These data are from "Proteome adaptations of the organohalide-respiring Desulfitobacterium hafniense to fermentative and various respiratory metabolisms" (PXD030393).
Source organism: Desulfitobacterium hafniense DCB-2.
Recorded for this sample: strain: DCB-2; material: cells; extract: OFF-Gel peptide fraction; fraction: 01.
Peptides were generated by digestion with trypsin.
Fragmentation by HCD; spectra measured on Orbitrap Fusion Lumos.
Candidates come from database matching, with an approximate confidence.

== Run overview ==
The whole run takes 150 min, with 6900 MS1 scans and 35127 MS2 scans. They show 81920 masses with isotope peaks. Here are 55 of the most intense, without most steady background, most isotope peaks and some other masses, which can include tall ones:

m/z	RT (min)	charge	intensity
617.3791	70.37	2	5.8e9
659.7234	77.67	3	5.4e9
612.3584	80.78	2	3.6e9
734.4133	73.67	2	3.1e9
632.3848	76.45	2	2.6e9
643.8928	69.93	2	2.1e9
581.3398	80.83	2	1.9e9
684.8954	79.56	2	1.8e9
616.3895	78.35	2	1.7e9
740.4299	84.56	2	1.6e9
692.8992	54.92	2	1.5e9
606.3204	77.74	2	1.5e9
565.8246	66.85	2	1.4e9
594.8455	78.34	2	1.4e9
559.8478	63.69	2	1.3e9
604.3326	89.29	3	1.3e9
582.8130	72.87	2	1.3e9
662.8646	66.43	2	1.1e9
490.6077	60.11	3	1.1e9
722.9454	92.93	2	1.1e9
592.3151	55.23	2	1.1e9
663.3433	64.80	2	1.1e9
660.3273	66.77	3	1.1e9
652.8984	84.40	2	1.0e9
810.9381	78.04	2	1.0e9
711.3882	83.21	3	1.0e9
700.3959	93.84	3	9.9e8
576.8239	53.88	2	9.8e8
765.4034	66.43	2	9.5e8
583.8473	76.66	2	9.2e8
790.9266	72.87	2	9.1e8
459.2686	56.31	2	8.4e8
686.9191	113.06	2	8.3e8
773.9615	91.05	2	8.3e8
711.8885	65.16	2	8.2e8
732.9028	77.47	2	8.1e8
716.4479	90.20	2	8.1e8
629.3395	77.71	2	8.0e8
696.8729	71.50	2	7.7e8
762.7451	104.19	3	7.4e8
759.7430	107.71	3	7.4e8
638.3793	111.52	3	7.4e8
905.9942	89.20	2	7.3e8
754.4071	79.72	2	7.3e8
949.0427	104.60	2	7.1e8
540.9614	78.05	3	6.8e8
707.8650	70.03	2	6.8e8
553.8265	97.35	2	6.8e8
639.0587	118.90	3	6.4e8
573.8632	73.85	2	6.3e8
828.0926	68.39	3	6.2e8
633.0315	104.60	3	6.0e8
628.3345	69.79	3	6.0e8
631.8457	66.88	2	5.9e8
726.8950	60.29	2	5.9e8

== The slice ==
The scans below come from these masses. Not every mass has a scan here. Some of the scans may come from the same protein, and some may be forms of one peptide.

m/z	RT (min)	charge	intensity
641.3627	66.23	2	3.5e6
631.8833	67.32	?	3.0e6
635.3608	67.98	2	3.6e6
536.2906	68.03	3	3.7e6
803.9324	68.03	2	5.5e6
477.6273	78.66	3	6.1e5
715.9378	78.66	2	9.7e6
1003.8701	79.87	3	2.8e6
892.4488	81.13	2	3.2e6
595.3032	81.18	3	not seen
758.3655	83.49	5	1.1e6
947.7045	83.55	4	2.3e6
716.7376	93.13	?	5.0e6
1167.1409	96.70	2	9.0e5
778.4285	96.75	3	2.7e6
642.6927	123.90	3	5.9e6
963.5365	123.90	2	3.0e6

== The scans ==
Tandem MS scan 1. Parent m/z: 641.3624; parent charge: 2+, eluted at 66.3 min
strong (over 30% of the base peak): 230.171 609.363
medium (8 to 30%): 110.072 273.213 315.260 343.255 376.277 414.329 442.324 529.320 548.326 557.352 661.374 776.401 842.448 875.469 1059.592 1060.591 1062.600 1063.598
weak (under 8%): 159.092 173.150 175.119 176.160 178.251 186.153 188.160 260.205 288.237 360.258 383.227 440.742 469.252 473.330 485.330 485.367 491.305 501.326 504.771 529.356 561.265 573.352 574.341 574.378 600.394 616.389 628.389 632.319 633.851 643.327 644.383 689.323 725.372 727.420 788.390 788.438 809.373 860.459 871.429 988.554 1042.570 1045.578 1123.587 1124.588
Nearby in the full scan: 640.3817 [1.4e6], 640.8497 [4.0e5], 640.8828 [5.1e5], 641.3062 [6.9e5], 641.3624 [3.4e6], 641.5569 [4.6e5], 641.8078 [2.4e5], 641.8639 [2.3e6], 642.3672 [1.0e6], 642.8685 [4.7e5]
Candidates, best first: {"(tmt)-LVDSM(ox)DK(tmt)": "99%"}
From: ABC transporter substrate-binding protein (Dhaf_2828, B8FXD3)
Peaks accounted for: 230.171 = whole tag | 315.260 = a1 | 343.255 = b1 | 376.277 = y1 | 414.329 = a2 | 442.324 = b2 | 491.305 = y2 | 529.356 = a3 | 557.352 = b3 | 574.341 = y3-CH4SO | 609.363 = precursor-CH4SO++ | 616.389 = a4 | 644.383 = b4 | 661.374 = y4-CH4SO | 725.372 = y4 | 727.420 = b5-CH4SO | 776.401 = y5-CH4SO | 842.448 = b6-CH4SO | 875.469 = y6-CH4SO

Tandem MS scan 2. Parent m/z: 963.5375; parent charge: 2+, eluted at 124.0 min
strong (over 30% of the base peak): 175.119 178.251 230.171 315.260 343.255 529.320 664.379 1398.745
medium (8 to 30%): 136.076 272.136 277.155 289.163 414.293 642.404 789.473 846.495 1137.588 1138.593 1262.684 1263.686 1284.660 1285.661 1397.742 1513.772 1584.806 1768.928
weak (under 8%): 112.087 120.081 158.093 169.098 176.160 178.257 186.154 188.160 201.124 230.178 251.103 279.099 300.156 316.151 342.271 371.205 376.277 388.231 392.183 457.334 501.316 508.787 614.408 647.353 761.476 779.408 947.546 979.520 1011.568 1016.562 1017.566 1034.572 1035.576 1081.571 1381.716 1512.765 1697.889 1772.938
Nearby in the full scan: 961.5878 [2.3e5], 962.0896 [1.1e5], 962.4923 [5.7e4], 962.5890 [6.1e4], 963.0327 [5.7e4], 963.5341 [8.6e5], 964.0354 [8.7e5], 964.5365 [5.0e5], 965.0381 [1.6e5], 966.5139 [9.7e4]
Candidates, best first: {"(tmt)-IADLFGTSIDYLVNR": "99%"}
From: Transcriptional regulator, XRE family (Dhaf_0599, B8FV19)
Peaks accounted for: 112.087 = immonium R-NH3 | 120.081 = immonium F | 136.076 = immonium Y | 158.093 = y1-NH3 | 175.119 = y1 | 201.124 = int SI | 230.171 = whole tag | 251.103 = int DY-CO | 272.136 = y2-NH3 | 277.155 = int YL | 279.099 = int DY | 289.163 = y2 | 300.156 = int ADL | 315.260 = a1 | 316.151 = int SID | 343.255 = b1 | 371.205 = y3-NH3 | 388.231 = y3 | 392.183 = int IDY | 414.293 = b2 | 501.316 = y4 | 529.320 = b3 | 614.408 = a4 | 642.404 = b4 | 647.353 = y5-NH3 | 664.379 = y5 | 761.476 = a5 | 779.408 = y6 | 789.473 = b5 | 846.495 = b6 | 947.546 = b7 | 979.520 = y8 | 1016.562 = b8-H2O | 1034.572 = b8 | 1035.576 = b8 iso1 | 1137.588 = y10 | 1138.593 = y10 iso1 | 1262.684 = b10 | 1284.660 = y11 | 1397.742 = y12 | 1512.765 = y13

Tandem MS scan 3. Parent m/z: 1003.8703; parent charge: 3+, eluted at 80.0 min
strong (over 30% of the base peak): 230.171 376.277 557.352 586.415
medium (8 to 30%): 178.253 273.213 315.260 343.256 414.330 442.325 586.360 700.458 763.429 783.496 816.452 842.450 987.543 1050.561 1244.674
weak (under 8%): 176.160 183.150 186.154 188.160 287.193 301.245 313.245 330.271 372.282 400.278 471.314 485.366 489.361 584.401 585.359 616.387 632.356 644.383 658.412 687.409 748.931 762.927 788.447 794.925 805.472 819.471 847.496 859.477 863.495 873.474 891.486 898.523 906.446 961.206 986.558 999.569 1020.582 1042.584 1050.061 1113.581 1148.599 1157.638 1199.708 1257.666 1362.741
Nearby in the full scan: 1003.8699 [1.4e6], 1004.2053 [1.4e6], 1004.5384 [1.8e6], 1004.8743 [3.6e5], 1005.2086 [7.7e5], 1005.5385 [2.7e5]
Against scan 1, this peptide measures about 1727.88 Da heavier. Shared peaks include scan 1's b1, b2, b3, b4 and y1.
Candidates, best first: {"(tmt)-LVDSM(ox)DK(tmt)PGGNISGTTDM(ox)NPIK(tmt)": "99%"}
From: ABC transporter substrate-binding protein (Dhaf_2828, B8FXD3)
Peaks accounted for: 230.171 = whole tag | 315.260 = a1 | 343.256 = b1 | 376.277 = y1 | 414.330 = a2 | 442.325 = b2 | 489.361 = y2 | 557.352 = b3 | 586.415 = y3 | 616.387 = a4 | 632.356 = b7++ | 644.383 = b4 | 700.458 = y4 | 783.496 = y5-CH4SO | 794.925 = b11++ | 842.450 = b6-CH4SO | 847.496 = y5 | 898.523 = y6-CH4SO | 906.446 = b6 | 999.569 = y7-CH4SO | 1157.638 = y9-CH4SO | 1199.708 = b7-CH4SO | 1244.674 = y10-CH4SO

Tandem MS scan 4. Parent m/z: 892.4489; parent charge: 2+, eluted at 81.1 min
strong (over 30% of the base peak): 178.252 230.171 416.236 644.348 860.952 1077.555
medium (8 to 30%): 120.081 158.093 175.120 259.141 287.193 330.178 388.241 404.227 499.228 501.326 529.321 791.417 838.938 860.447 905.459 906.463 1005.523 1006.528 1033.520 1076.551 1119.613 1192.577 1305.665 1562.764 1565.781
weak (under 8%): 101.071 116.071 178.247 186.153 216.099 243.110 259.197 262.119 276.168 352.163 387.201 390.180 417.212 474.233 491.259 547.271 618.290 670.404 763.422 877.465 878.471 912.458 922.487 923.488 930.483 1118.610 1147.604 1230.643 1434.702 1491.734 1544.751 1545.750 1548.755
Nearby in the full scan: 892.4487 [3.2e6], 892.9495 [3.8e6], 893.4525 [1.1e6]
Candidates, best first: {"(tmt)-GELDFNQIM(ox)SQTR": "99%"}
From: Uncharacterized protein (Dhaf_4202, B8FTW7)
Peaks accounted for: 101.071 = immonium Q | 120.081 = immonium F | 158.093 = y1-NH3 | 175.120 = y1 | 230.171 = whole tag | 259.141 = y2-NH3 | 259.197 = a1 | 276.168 = y2 | 287.193 = b1 | 387.201 = y3-NH3 | 388.241 = a2 | 390.180 = int FNQ | 404.227 = y3 | 416.236 = b2 | 474.233 = y4-NH3 | 491.259 = y4 | 501.326 = a3 | 529.321 = b3 | 644.348 = b4 | 763.422 = a5 | 791.417 = b5 | 860.447 = precursor-CH4SO++ | 877.465 = a6 | 878.471 = a6 iso1 | 905.459 = b6 | 906.463 = b6 iso1 | 1005.523 = a7 | 1006.528 = a7 iso1 | 1033.520 = b7 | 1076.551 = y9-CH4SO | 1077.555 = y9-CH4SO iso1

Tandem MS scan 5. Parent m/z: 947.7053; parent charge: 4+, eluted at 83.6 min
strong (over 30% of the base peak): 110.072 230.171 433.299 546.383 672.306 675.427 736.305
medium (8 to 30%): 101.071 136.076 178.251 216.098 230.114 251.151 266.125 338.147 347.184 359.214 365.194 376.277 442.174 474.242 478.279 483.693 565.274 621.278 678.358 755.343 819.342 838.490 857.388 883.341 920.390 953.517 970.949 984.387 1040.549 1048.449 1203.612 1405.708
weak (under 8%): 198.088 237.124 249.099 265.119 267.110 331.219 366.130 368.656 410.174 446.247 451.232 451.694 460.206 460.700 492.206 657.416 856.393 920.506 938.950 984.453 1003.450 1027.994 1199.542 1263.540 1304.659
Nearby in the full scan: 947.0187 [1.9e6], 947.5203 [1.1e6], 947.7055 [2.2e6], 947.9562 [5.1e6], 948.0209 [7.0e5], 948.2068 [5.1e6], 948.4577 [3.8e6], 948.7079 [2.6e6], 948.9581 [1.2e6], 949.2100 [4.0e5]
Candidates, best first: {"(tmt)-EDM(ox)DM(ox)TQSQIAEHLNIHQTTYSDYEIGK(tmt)": "99%"}
From: Transcriptional regulator, XRE family (Dhaf_0599, B8FV19)
Peaks accounted for: 101.071 = immonium Q | 110.072 = immonium H | 136.076 = immonium Y | 198.088 = int QS-H2O | 216.098 = int QS | 230.114 = int TQ | 230.171 = whole tag | 237.124 = int TY-CO | 249.099 = int EH-H2O | 251.151 = int HL | 265.119 = int TY | 266.125 = int HQ | 267.110 = int EH | 331.219 = a1 | 338.147 = int AEH | 359.214 = b1 | 365.194 = int HLN | 366.130 = int YSD | 376.277 = y1 | 433.299 = y2 | 446.247 = a2 | 451.232 = int IAEH | 474.242 = b2 | 478.279 = int HLNI | 546.383 = y3 | 621.278 = b3 | 657.416 = y4-H2O | 672.306 = b4-CH4SO | 675.427 = y4 | 736.305 = b4 | 819.342 = b5-CH4SO | 838.490 = y5 | 883.341 = b5 | 920.390 = b6-CH4SO | 953.517 = y6 | 984.387 = b6 | 1040.549 = y7 | 1048.449 = b7-CH4SO | 1203.612 = y8 | 1263.540 = b9-CH4SO | 1304.659 = y9 | 1405.708 = y10

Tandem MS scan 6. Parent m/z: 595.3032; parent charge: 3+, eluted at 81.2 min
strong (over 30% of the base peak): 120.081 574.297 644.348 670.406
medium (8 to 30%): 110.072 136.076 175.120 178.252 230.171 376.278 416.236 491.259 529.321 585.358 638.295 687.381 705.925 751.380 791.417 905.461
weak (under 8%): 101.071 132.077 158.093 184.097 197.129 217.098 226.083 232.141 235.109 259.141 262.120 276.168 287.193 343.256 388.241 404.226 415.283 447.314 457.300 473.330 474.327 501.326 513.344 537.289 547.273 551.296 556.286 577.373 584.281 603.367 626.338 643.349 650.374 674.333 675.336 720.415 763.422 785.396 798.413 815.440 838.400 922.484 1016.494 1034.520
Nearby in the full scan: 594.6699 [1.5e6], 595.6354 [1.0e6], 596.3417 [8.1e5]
The same neutral mass as scan 4, in a different charge state and at about the same time. The peaks in common include that scan's b3, b4, b5, b6, y1, y2, y3 and y4.
Candidates, best first: {"(tmt)-GELDFNQIM(ox)SQTR": "99%"}
From: Uncharacterized protein (Dhaf_4202, B8FTW7)
Peaks accounted for: 101.071 = immonium Q | 120.081 = immonium F | 158.093 = y1-NH3 | 175.120 = y1 | 230.171 = whole tag | 259.141 = y2-NH3 | 262.120 = int FN | 276.168 = y2 | 287.193 = b1 | 388.241 = a2 | 404.226 = y3 | 416.236 = b2 | 491.259 = y4 | 501.326 = a3 | 529.321 = b3 | 574.297 = y5-CH4SO | 626.338 = b4-H2O | 638.295 = y5 | 644.348 = b4 | 687.381 = y6-CH4SO | 751.380 = y6 | 763.422 = a5 | 791.417 = b5 | 815.440 = y7-CH4SO | 905.461 = b6 | 1016.494 = b7-NH3

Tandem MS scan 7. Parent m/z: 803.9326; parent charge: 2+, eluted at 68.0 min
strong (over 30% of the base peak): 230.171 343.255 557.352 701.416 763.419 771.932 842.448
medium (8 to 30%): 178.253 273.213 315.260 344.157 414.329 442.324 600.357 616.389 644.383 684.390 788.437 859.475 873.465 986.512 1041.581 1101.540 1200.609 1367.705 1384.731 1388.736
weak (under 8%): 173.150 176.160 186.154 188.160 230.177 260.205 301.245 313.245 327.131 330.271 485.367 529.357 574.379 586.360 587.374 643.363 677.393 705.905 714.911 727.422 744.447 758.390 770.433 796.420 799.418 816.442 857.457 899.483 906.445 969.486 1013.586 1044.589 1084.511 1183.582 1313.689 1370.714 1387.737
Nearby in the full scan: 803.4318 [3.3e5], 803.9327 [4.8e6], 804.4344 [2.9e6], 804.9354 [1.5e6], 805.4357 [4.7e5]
Against scan 1, this peptide measures about 325.14 Da heavier. Shared peaks include scan 1's b1, b2, b3 and b4. Moved by the same mass: that scan's y1 to 701.416 (y5 here), y2 to 816.442 (y6 here).
Candidates, best first: {"(tmt)-LVDSM(ox)DK(tmt)PGGN": "99%"}
From: ABC transporter substrate-binding protein (Dhaf_2828, B8FXD3)
Peaks accounted for: 230.171 = whole tag | 315.260 = a1 | 327.131 = y4-NH3 | 343.255 = b1 | 344.157 = y4 | 414.329 = a2 | 442.324 = b2 | 529.357 = a3 | 557.352 = b3 | 616.389 = a4 | 644.383 = b4 | 684.390 = y5-NH3 | 701.416 = y5 | 727.422 = b5-CH4SO | 771.932 = precursor-CH4SO++ | 799.418 = y6-NH3 | 816.442 = y6 | 842.448 = b6-CH4SO | 899.483 = y7-CH4SO | 906.445 = b6 | 986.512 = y8-CH4SO | 1101.540 = y9-CH4SO | 1200.609 = y10-CH4SO

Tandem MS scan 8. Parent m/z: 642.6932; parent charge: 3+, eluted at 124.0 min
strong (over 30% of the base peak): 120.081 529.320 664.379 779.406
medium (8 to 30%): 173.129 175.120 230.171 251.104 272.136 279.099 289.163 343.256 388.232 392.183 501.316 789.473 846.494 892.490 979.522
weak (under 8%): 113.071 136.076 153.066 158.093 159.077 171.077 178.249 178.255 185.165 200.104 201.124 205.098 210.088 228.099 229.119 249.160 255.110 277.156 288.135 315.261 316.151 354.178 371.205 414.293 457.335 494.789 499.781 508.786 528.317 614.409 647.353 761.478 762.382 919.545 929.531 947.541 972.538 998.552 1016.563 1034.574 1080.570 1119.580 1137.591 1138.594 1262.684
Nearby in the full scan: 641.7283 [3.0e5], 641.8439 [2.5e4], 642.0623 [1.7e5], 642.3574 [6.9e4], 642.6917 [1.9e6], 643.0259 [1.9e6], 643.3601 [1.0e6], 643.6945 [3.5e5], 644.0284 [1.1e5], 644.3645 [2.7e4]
Same neutral mass as scan 2, in a different charge state and at about the same time. The peaks in common include that scan's y1, y2, y3, y4, y5, y6, y8 and y10.
Candidates, best first: {"(tmt)-IADLFGTSIDYLVNR": "99%"}
From: Transcriptional regulator, XRE family (Dhaf_0599, B8FV19)
Peaks accounted for: 120.081 = immonium F | 136.076 = immonium Y | 158.093 = y1-NH3 | 159.077 = int GT | 173.129 = int SI-CO | 175.120 = y1 | 201.124 = int SI | 205.098 = int FG | 229.119 = int DL | 230.171 = whole tag | 249.160 = int YL-CO | 251.104 = int DY-CO | 272.136 = y2-NH3 | 277.156 = int YL | 279.099 = int DY | 289.163 = y2 | 315.261 = a1 | 316.151 = int SID | 343.256 = b1 | 371.205 = y3-NH3 | 388.232 = y3 | 392.183 = int IDY | 414.293 = b2 | 501.316 = y4 | 529.320 = b3 | 647.353 = y5-NH3 | 664.379 = y5 | 761.478 = a5 | 762.382 = y6-NH3 | 779.406 = y6 | 789.473 = b5 | 846.494 = b6 | 892.490 = y7 | 919.545 = a7 | 929.531 = b7-H2O | 947.541 = b7 | 979.522 = y8 | 1016.563 = b8-H2O | 1034.574 = b8 | 1080.570 = y9 | 1119.580 = y10-H2O | 1137.591 = y10 | 1138.594 = y10 iso1 | 1262.684 = b10

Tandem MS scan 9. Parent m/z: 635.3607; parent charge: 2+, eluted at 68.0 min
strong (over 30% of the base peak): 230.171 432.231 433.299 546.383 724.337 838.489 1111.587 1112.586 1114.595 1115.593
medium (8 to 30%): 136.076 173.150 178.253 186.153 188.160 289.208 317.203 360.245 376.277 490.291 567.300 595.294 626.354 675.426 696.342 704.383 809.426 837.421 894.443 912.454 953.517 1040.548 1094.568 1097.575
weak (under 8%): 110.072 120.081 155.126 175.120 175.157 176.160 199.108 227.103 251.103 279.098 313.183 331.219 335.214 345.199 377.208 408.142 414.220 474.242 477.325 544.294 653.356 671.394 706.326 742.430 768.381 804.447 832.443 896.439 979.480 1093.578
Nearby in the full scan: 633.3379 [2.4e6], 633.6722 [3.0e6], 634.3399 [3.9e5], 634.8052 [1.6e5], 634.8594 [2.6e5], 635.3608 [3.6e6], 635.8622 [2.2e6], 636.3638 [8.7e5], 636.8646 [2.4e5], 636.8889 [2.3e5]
Compared with scan 5, this peptide measures about 2518.09 Da lighter. Recurring here: scan 5's y1, y2, y3, y4, y5 and y6.
Candidates, best first: {"(tmt)-SDYEIGK(tmt)": "99%"}
From: Transcriptional regulator, XRE family (Dhaf_0599, B8FV19)
Peaks accounted for: 136.076 = immonium Y | 230.171 = whole tag | 251.103 = int DY-CO | 279.098 = int DY | 289.208 = a1 | 317.203 = b1 | 376.277 = y1 | 408.142 = int DYE | 414.220 = b2-H2O | 432.231 = b2 | 433.299 = y2 | 546.383 = y3 | 567.300 = a3 | 595.294 = b3 | 626.354 = precursor-H2O++ | 675.426 = y4 | 696.342 = a4 | 706.326 = b4-H2O | 724.337 = b4 | 809.426 = a5 | 837.421 = b5 | 838.489 = y5 | 894.443 = b6 | 953.517 = y6

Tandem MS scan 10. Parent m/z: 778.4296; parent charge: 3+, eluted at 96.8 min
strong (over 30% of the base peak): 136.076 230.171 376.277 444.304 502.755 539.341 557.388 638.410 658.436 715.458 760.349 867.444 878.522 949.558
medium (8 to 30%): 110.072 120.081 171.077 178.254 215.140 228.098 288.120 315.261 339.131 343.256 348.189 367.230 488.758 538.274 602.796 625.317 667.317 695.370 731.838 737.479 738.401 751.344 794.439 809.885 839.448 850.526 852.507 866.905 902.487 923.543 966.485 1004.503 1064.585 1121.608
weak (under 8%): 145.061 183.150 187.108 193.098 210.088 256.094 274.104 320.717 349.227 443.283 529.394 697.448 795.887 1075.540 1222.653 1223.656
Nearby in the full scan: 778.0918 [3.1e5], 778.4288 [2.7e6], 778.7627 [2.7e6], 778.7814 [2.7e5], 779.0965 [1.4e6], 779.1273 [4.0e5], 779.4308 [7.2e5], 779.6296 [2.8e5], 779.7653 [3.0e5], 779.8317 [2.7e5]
Candidates, best first: {"(tmt)-ITITGYAN(deam)GTSTADVVYK(tmt)": "99%"}
From: Prepilin-type N-terminal cleavage/methylation domain-containing protein (Dhaf_3556, B8FQB3)
Peaks accounted for: 136.076 = immonium Y | 215.140 = int TI | 230.171 = whole tag | 256.094 = int N(deam)GT-H2O | 274.104 = int N(deam)GT | 288.120 = int TAD | 315.261 = a1 | 343.256 = b1 | 376.277 = y1 | 444.304 = b2 | 529.394 = a3 | 539.341 = y2 | 557.388 = b3 | 638.410 = y3 | 658.436 = b4 | 697.448 = b5-H2O | 715.458 = b5 | 737.479 = y4 | 850.526 = a6 | 852.507 = y5 | 878.522 = b6 | 923.543 = y6 | 949.558 = b7 | 1064.585 = b8 | 1121.608 = b9 | 1222.653 = b10 | 1223.656 = b10 iso1

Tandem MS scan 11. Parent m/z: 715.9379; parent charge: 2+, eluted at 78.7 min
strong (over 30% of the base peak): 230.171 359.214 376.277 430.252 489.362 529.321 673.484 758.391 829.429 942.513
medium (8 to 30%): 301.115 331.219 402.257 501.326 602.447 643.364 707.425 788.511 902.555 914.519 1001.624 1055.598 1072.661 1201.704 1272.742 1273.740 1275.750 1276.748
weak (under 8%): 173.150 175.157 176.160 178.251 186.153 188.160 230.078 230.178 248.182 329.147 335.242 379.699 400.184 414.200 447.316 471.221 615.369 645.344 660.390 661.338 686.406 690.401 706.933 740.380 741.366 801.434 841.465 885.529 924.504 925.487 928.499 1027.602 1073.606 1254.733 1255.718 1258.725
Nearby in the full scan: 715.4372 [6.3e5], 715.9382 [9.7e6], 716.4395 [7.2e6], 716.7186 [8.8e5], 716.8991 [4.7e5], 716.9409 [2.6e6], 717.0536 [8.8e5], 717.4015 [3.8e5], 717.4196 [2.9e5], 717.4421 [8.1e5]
Candidates, best first: {"(tmt)-EAVNDALIK(tmt)": "99%"}
From: FMN-binding domain protein (Dhaf_1102, B8FZT8)
Peaks accounted for: 230.078 = int ND | 230.171 = whole tag | 301.115 = int NDA | 329.147 = int VND | 331.219 = a1 | 359.214 = b1 | 376.277 = y1 | 400.184 = int AVND | 402.257 = a2 | 414.200 = int NDAL | 430.252 = b2 | 489.362 = y2 | 501.326 = a3 | 529.321 = b3 | 602.447 = y3 | 615.369 = a4 | 643.364 = b4 | 673.484 = y4 | 706.933 = precursor-H2O++ | 707.425 = precursor-NH3++ | 740.380 = b5-H2O | 741.366 = b5-NH3 | 758.391 = b5 | 788.511 = y5 | 801.434 = a6 | 829.429 = b6 | 885.529 = y6-NH3 | 902.555 = y6 | 914.519 = a7 | 924.504 = b7-H2O | 925.487 = b7-NH3 | 942.513 = b7 | 1001.624 = y7 | 1027.602 = a8 | 1055.598 = b8 | 1072.661 = y8

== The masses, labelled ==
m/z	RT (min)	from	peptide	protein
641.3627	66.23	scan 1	(tmt)-LVDSM(ox)DK(tmt)	ABC transporter substrate-binding protein (B8FXD3)
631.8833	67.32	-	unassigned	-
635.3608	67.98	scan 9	(tmt)-SDYEIGK(tmt)	Transcriptional regulator, XRE family (B8FV19)
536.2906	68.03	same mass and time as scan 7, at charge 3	(tmt)-LVDSM(ox)DK(tmt)PGGN	ABC transporter substrate-binding protein (B8FXD3)
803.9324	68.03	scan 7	(tmt)-LVDSM(ox)DK(tmt)PGGN	ABC transporter substrate-binding protein (B8FXD3)
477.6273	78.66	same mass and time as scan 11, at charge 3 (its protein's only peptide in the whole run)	(tmt)-EAVNDALIK(tmt)	FMN-binding domain protein (B8FZT8) (rests on one peptide)
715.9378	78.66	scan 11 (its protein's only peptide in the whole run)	(tmt)-EAVNDALIK(tmt)	FMN-binding domain protein (B8FZT8) (rests on one peptide)
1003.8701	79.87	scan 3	(tmt)-LVDSM(ox)DK(tmt)PGGNISGTTDM(ox)NPIK(tmt)	ABC transporter substrate-binding protein (B8FXD3)
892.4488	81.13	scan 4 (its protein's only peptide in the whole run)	(tmt)-GELDFNQIM(ox)SQTR	Uncharacterized protein (B8FTW7) (rests on one peptide)
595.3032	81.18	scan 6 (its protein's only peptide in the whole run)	(tmt)-GELDFNQIM(ox)SQTR	Uncharacterized protein (B8FTW7) (rests on one peptide)
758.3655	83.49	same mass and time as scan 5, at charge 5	(tmt)-EDM(ox)DM(ox)TQSQIAEHLNIHQTTYSDYEIGK(tmt)	Transcriptional regulator, XRE family (B8FV19)
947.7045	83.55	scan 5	(tmt)-EDM(ox)DM(ox)TQSQIAEHLNIHQTTYSDYEIGK(tmt)	Transcriptional regulator, XRE family (B8FV19)
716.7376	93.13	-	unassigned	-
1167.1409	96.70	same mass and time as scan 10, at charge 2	(tmt)-ITITGYAN(deam)GTSTADVVYK(tmt)	Prepilin-type N-terminal cleavage/methylation domain-containing protein (B8FQB3)
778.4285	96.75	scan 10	(tmt)-ITITGYAN(deam)GTSTADVVYK(tmt)	Prepilin-type N-terminal cleavage/methylation domain-containing protein (B8FQB3)
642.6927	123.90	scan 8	(tmt)-IADLFGTSIDYLVNR	Transcriptional regulator, XRE family (B8FV19)
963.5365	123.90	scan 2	(tmt)-IADLFGTSIDYLVNR	Transcriptional regulator, XRE family (B8FV19)

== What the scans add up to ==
- Scans 1, 3 and 7: 3 peptides of ABC transporter substrate-binding protein (Dhaf_2828, B8FXD3). These scans cover residues 146-167 of its 341 residues.
- Scans 2, 5, 8 and 9: 3 peptides of Transcriptional regulator, XRE family (Dhaf_0599, B8FV19). These scans cover residues 10-37 and 48-62 of its 73 residues.